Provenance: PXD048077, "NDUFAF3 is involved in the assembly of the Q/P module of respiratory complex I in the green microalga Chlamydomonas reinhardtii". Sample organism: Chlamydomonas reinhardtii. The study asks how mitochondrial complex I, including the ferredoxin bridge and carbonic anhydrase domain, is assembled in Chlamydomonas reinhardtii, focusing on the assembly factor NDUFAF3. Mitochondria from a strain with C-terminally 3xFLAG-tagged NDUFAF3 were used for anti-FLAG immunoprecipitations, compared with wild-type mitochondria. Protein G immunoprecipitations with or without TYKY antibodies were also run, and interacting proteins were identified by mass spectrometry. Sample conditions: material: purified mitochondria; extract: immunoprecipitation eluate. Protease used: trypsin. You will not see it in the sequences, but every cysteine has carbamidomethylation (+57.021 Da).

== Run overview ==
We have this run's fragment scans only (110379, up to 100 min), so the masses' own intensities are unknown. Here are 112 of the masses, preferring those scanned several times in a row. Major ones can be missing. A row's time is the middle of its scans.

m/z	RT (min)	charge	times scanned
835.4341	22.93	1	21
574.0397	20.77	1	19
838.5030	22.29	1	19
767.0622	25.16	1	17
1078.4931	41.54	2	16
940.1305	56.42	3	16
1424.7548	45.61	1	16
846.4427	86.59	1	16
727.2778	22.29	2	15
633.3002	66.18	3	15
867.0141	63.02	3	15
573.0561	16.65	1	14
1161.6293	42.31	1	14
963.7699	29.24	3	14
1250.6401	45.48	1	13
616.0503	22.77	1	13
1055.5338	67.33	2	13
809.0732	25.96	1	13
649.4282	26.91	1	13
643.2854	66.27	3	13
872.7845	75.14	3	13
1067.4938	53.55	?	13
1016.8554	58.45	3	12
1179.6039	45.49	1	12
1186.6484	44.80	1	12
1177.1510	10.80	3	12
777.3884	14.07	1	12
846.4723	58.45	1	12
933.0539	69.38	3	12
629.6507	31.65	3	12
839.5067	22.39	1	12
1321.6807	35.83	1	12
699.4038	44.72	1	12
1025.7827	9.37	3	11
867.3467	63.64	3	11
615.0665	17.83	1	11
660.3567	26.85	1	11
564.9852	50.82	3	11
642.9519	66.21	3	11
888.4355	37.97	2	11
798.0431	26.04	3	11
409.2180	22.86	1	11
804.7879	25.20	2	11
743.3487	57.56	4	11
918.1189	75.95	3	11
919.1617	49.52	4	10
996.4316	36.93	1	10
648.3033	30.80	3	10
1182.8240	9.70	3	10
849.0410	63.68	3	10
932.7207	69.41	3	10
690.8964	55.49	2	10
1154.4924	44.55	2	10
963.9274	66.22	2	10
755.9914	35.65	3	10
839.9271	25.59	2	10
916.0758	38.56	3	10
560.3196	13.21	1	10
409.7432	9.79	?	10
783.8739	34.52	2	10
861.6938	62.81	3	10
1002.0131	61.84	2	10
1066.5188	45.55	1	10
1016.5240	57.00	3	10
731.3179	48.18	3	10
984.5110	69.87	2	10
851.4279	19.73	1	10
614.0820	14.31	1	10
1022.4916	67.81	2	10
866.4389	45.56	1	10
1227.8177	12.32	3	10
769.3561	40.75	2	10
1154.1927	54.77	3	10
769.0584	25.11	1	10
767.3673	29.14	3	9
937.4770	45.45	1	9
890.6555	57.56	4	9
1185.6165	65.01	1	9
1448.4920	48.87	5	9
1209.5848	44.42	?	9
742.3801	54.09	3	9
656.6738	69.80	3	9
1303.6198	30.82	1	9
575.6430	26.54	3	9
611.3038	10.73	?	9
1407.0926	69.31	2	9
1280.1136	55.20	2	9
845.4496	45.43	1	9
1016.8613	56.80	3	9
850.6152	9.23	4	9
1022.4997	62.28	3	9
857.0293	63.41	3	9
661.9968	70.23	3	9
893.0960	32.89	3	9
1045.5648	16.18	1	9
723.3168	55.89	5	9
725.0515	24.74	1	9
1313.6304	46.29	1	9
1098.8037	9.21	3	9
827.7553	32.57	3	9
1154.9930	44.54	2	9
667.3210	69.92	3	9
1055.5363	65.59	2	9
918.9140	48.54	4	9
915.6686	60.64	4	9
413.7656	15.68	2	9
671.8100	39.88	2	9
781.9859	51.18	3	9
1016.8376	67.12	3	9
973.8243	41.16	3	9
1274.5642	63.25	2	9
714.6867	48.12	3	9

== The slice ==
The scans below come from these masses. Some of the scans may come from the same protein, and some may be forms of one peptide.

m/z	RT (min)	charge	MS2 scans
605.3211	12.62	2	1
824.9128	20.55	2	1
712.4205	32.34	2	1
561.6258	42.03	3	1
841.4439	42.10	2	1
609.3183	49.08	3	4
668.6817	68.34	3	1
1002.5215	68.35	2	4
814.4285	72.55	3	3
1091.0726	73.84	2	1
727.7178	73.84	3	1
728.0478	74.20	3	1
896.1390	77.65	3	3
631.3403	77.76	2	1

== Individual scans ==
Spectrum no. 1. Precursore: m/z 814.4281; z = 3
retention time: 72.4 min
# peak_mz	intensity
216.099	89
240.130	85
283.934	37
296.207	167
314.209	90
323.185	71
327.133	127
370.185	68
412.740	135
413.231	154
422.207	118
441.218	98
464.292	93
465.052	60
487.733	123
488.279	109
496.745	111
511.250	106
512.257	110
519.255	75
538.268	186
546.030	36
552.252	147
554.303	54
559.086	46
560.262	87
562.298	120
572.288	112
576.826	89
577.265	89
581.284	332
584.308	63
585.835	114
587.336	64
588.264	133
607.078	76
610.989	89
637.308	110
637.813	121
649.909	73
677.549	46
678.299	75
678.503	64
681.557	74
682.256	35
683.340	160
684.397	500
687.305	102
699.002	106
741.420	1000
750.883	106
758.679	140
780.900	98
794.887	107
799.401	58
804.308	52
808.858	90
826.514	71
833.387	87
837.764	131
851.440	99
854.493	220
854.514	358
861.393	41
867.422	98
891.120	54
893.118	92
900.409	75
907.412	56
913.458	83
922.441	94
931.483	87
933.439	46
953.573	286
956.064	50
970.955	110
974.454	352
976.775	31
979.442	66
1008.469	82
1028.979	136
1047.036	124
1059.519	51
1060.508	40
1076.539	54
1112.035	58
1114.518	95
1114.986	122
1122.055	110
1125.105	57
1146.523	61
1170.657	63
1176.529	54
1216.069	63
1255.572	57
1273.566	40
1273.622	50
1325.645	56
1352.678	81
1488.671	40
Leading candidate: AEPAAAATTDAGFVSQVIGPVVDVR - 90%
Explained peaks:
741.420  y7+
684.397  y6+
854.514  y8+
953.573  y9+
683.340  b8+
422.207  b5-H2O+
488.279  y4+
511.250  b6+
1255.572  b14-H2O+
1273.622  b14+
1488.671  b16+

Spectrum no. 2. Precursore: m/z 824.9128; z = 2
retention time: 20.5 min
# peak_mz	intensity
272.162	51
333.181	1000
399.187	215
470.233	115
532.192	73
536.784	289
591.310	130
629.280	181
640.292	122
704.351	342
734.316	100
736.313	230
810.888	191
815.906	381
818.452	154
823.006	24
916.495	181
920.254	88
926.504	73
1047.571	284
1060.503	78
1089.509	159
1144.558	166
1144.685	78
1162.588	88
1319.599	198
Leading candidate: AISSENMVLNEKGEK - 55%; another sequence or form - 45%
Explained peaks:
333.181  y3+
815.906  parent-H2O++
704.351  y6+
1047.571  y9+
916.495  y8+
1144.558  y10-NH3+
470.233  b5-H2O+
272.162  b3+

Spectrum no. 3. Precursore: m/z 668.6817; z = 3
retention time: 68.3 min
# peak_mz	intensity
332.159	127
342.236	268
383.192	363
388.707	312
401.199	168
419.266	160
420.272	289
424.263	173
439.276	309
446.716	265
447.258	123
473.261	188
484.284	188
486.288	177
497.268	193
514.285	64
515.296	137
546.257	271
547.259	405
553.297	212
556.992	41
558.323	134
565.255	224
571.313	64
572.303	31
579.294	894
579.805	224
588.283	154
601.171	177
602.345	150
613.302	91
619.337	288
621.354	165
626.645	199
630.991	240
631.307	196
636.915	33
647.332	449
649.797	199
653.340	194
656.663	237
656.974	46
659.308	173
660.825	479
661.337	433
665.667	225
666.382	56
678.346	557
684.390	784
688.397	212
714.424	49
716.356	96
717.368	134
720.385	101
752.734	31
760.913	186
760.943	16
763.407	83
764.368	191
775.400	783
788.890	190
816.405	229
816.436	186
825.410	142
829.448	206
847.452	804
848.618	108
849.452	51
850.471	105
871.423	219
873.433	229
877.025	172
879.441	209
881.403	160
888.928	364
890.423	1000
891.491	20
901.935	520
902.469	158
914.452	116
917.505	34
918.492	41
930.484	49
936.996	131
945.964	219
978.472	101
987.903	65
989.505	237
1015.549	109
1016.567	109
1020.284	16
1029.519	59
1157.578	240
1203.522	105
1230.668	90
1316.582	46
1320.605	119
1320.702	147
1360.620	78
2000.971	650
Leading candidate: SIAELGIYPAVDPLDSTSR - 99%
Explained peaks:
890.423  y8+
579.294  y11++
847.452  b8+
684.390  b7+
775.400  y7+
678.346  y6+
660.825  y12++
383.192  b4-H2O+
1157.578  y11+
989.505  y9+
565.255  y5+
553.297  b6-H2O+
829.448  b8-H2O+
401.199  b4+
902.469  y17++
717.368  y13++
332.159  internal YPA
447.258  internal LGIY
1015.549  b10+
514.285  b5+
571.313  b6+
666.382  b7-H2O+

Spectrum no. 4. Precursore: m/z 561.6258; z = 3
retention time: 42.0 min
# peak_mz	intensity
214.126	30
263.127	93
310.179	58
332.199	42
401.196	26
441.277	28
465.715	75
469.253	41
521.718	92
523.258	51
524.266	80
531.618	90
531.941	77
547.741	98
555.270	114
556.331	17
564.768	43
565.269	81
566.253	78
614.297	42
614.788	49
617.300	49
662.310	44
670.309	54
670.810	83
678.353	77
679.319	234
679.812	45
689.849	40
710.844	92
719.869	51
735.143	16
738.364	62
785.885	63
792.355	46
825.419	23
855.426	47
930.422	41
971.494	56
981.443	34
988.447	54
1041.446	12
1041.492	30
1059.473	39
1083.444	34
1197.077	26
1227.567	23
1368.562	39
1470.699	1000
Leading candidate: LVLEVAQHMGDN(deam)TVR - 60%; another sequence or form - 40%
Explained peaks:
1470.699  y13+
679.319  y12++
670.810  y12-NH3++
465.715  y8++
670.309  y12-H2O++
614.788  y11++
662.310  y6+
930.422  y8+
1041.446  y9-NH3+

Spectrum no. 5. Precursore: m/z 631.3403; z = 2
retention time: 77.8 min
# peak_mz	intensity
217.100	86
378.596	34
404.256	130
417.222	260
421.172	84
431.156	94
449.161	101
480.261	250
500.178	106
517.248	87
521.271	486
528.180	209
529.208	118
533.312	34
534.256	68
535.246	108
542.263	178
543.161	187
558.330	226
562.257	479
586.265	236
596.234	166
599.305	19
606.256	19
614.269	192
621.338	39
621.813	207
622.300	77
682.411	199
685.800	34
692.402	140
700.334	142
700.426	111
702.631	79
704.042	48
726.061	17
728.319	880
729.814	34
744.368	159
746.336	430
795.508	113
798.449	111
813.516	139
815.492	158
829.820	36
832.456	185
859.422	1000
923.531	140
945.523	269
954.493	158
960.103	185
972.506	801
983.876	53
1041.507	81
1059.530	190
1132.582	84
Leading candidate: FDGELPSILSAL - 99%
Explained peaks:
859.422  b8+
728.319  b7-H2O+
972.506  b9+
562.257  b5+
746.336  b7+
682.411  y7-H2O+
1059.530  b10+
954.493  b9-H2O+
813.516  y8+
795.508  y8-H2O+
700.426  y7+
449.161  b4+
431.156  b4-H2O+
421.172  a4+
1041.507  b10-H2O+
534.256  a5+

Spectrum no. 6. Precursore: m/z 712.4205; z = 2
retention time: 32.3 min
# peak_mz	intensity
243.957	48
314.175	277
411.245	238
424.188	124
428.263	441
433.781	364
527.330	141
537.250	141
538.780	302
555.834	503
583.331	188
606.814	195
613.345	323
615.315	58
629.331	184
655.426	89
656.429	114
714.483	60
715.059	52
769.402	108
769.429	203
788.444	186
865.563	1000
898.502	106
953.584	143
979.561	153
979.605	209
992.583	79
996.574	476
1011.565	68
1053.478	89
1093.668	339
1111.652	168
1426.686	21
Leading candidate: VVN(deam)TGSPIKVPVGR - 80%; another sequence or form - 20%
Explained peaks:
865.563  y8+
555.834  y11++
996.574  b10+
428.263  y4+
613.345  y12++
314.175  b3+
527.330  y5+
769.402  b8+
655.426  y6+
992.583  y10-NH3+

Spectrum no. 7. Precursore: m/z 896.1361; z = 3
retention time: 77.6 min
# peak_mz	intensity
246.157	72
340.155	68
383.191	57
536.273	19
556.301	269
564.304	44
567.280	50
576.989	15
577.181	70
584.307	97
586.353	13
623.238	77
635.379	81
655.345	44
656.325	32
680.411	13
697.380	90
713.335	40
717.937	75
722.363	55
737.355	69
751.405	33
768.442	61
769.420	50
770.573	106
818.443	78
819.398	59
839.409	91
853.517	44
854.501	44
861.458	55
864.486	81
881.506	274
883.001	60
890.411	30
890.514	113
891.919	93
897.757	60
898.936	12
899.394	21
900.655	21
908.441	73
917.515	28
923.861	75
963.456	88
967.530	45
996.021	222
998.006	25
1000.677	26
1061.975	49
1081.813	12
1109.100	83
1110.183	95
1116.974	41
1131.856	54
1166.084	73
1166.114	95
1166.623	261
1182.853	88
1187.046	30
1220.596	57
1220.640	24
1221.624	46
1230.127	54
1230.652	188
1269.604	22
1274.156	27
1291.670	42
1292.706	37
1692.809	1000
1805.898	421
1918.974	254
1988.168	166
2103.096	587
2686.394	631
Leading candidate: NLQDIIAILGMDELSEEDKLTVAR - 90%
Explained peaks:
1692.809  y15+
2686.394  parent+
2103.096  y19+
1805.898  y16+
881.506  b8+
1918.974  y17+
584.307  b5+
1166.114  y21++
697.380  b6+
864.486  b8-NH3+
246.157  y2+
1230.127  y22++
567.280  b5-NH3+
1221.624  y22-NH3++
853.517  a8+
751.405  b7-NH3+

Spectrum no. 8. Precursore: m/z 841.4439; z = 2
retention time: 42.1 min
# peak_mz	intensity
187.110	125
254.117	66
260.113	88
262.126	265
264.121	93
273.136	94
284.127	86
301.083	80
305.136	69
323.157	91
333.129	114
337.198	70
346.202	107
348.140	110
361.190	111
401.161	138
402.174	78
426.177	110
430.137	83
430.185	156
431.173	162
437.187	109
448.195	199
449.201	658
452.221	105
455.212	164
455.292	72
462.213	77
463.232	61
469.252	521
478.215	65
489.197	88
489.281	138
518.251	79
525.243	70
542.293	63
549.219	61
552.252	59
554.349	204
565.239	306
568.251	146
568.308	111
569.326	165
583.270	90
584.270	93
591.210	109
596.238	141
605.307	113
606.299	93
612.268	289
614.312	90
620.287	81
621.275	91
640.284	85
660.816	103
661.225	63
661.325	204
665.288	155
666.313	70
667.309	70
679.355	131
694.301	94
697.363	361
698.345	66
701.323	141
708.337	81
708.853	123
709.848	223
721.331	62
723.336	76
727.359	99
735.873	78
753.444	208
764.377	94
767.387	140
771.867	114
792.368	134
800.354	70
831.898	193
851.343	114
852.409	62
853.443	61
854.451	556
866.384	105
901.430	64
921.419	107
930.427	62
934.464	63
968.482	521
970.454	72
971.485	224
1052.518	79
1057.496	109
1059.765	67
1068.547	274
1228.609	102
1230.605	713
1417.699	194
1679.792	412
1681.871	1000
Leading candidate: LVLEVAQHMGDNTVR - 90%
Explained peaks:
1681.871  parent+
753.444  b7+
554.349  b5+
661.325  y6+
489.281  y4+
792.368  y7+
1057.496  y9+
455.292  b4+

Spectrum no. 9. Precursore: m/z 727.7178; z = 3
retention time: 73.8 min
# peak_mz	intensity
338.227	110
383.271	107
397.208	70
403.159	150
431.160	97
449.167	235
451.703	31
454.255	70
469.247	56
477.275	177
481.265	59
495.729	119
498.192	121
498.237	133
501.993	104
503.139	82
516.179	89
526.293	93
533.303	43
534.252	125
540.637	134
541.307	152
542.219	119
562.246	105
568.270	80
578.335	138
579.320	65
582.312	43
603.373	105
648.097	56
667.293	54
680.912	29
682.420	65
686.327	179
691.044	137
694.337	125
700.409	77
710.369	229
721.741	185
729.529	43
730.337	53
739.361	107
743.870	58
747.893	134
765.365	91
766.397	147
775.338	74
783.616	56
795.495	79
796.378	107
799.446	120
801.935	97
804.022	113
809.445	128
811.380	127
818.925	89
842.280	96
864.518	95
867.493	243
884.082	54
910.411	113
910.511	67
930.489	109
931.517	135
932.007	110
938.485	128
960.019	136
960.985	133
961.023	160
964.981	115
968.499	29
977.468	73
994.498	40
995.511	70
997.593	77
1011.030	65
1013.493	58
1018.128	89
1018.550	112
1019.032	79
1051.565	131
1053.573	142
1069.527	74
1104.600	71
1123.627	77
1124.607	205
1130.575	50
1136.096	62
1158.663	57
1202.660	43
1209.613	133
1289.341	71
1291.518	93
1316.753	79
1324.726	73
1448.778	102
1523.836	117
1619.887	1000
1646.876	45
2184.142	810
Compared with scan 5, this peptide measures about 919.47 Da heavier. Recurring here: that scan's b4+ and b5+. Shifted by that mass: that scan's y7+ to 1619.887 (y15+ here).
Leading candidate: FDGELPSILSALEVQGHNVR - 99%
Explained peaks:
1619.887  y15+
449.167  b4+
710.369  y6+
960.019  y18++
931.517  y17++
1051.565  y9+
809.445  y7+
938.485  y8+
534.252  a5+
562.246  b5+
431.160  b4-H2O+
801.935  y15-NH3++
526.293  y9++
1104.600  y10-H2O+
397.208  internal GELP
995.511  b19-NH3++
1130.575  b11+
582.312  y5+

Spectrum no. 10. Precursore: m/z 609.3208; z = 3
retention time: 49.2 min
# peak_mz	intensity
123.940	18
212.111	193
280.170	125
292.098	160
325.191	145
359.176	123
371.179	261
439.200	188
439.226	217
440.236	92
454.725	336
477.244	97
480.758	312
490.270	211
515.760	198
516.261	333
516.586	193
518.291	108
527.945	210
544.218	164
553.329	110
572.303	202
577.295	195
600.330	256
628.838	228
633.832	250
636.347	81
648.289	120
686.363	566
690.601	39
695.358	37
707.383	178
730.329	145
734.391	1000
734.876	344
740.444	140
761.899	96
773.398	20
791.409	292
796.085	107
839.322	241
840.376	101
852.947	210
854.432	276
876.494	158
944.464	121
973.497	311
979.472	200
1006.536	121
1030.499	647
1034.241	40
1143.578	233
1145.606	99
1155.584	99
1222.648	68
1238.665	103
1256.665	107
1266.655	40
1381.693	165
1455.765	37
Leading candidate: MLNPNIIGAEHYNIAR - 99%
Explained peaks:
734.391  y13++
1030.499  y9+
973.497  y8+
791.409  y14++
1143.578  y10+
628.838  y11++
527.945  y14+++
572.303  y10++
515.760  y9++
439.200  b4-NH3+
544.218  internal EHYN
359.176  b3+
1256.665  y11+
1238.665  y11-H2O+
636.347  y5+
773.398  y6+

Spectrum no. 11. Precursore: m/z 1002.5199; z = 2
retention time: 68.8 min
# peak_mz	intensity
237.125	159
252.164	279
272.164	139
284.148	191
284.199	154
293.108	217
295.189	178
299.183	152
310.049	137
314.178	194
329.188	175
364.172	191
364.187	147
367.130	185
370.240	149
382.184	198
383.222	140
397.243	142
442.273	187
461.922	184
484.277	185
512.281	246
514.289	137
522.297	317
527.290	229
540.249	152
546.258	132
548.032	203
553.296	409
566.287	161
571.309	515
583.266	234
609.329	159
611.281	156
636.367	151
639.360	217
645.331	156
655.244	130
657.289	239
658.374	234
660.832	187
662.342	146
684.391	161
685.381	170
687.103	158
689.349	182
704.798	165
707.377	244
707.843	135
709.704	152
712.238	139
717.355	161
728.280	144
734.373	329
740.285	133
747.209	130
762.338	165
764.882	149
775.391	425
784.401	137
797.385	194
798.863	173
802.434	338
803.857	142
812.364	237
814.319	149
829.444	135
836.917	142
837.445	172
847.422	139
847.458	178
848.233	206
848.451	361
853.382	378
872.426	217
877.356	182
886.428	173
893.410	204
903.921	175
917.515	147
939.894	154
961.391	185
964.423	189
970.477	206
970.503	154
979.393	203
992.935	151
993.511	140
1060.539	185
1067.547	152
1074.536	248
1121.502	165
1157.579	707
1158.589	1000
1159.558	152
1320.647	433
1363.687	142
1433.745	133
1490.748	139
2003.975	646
Same neutral mass as scan 3, in a different charge state and at about the same time. Recurring here: that scan's b5+, b6+, b7+, b8+, y7+, y11+, y12++ and y13++.
Leading candidate: SIAELGIYPAVDPLDSTSR - 90%
Explained peaks:
1158.589  y11+ iso1
1157.579  y11+
571.309  b6+
1320.647  y12+
775.391  y7+
553.296  b6-H2O+
802.434  y15++
872.426  y8-H2O+
660.832  y12++
1060.539  y10+
847.458  b8+
684.391  b7+
717.355  y13++
284.199  internal LGI
993.511  parent-H2O++
272.164  b3+
1490.748  y14+
514.289  b5+
829.444  b8-H2O+
1433.745  y13+

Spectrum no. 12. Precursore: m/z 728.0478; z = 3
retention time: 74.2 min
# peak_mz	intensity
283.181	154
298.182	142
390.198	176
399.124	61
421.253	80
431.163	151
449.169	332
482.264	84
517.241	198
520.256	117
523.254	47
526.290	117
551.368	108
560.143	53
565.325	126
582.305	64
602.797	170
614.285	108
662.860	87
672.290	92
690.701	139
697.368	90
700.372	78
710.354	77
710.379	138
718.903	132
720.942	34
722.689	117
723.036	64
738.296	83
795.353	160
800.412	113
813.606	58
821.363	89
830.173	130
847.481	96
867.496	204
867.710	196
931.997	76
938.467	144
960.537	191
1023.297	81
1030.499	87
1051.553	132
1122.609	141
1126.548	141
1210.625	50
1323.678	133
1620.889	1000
Leading candidate: unknown

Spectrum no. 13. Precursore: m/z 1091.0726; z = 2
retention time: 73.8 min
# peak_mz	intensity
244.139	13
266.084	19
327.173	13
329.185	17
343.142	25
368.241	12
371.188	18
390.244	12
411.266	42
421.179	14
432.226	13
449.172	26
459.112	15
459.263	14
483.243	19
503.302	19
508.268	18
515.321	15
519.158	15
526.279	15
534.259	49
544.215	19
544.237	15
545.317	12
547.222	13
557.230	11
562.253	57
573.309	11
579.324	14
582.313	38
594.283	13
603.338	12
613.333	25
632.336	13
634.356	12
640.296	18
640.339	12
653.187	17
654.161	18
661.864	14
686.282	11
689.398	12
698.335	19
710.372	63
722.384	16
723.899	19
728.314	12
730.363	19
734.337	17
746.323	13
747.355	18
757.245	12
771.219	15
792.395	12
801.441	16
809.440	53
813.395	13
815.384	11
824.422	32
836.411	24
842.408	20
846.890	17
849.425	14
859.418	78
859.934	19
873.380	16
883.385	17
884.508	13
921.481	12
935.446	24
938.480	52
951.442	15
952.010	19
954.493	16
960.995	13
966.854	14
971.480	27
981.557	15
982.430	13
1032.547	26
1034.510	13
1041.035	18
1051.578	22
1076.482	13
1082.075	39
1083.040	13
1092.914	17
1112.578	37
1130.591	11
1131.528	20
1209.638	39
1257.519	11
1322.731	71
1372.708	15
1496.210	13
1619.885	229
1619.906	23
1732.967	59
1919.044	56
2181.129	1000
Same neutral mass as scan 9, at another charge and at about the same time. The peaks in common include that scan's b5+, b11+, y5+, y6+, y7+, y8+, y9+ and y15+.
Leading candidate: FDGELPSILSALEVQGHNVR - 99%
Explained peaks:
2181.129  parent+
1619.885  y15+
859.418  b8+
1322.731  y12+
710.372  y6+
1732.967  y16+
562.253  b5+
1919.044  y18+
809.440  y7+
938.480  y8+
534.259  a5+
1209.638  y11+
1082.075  parent-H2O++
582.313  y5+
1112.578  b11-H2O+
449.172  b4+
1051.578  y9+
508.268  y4-NH3+
801.441  y15-H2O++
954.493  b18++
544.237  b5-H2O+
1372.708  b13+
661.864  y12++
746.323  b7+
728.314  b7-H2O+
1130.591  b11+

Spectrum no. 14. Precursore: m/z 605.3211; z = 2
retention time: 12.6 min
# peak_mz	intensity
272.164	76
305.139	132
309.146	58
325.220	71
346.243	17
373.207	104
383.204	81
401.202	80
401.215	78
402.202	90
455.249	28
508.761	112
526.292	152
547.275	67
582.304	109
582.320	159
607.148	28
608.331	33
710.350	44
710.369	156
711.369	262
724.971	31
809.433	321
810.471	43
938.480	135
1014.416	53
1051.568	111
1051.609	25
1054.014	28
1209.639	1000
Compared with scan 13, the neutral mass is about 971.50 Da lighter. The peaks in common include scan 13's y5+, y6+, y7+, y8+ and y9+. Moved by the same mass: that scan's b13+ to 401.202 (b4+ here).
Leading candidate: SALEVQGHNVR - 99%
Explained peaks:
1209.639  parent+
809.433  y7+
710.369  y6+
526.292  y9++
938.480  y8+
1051.568  y9+
582.304  y5+
373.207  a4+
401.202  b4+
272.164  b3+

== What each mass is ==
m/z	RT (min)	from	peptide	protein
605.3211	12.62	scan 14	SALEVQGHNVR	ATP2
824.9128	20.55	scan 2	AISSENMVLNEKGEK (uncertain)	ATP2, if the peptide is right
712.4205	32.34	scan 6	VVN(deam)TGSPIKVPVGR (uncertain)	ATP2, if the peptide is right
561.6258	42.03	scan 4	LVLEVAQHMGDN(deam)TVR (uncertain)	ATP2, if the peptide is right
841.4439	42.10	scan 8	LVLEVAQHMGDNTVR	ATP2
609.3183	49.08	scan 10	MLNPNIIGAEHYNIAR	ATP2
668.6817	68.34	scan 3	SIAELGIYPAVDPLDSTSR	ATP2
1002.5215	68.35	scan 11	SIAELGIYPAVDPLDSTSR	ATP2
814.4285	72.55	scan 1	AEPAAAATTDAGFVSQVIGPVVDVR	ATP2
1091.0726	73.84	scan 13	FDGELPSILSALEVQGHNVR	ATP2
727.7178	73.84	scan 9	FDGELPSILSALEVQGHNVR	ATP2
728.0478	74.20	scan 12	no label	-
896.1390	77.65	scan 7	NLQDIIAILGMDELSEEDKLTVAR	ATP2
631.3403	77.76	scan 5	FDGELPSILSAL	ATP2

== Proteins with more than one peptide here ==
- Scans 1, 3, 5, 7, 8, 9, 10, 11, 13 and 14: 8 peptides of ATP synthase subunit beta, mitochondrial (ATP2, P38482). These scans cover residues 27-86, 367-401 and 412-435 of its 574 residues. Scans 2, 4 and 6 may belong here too.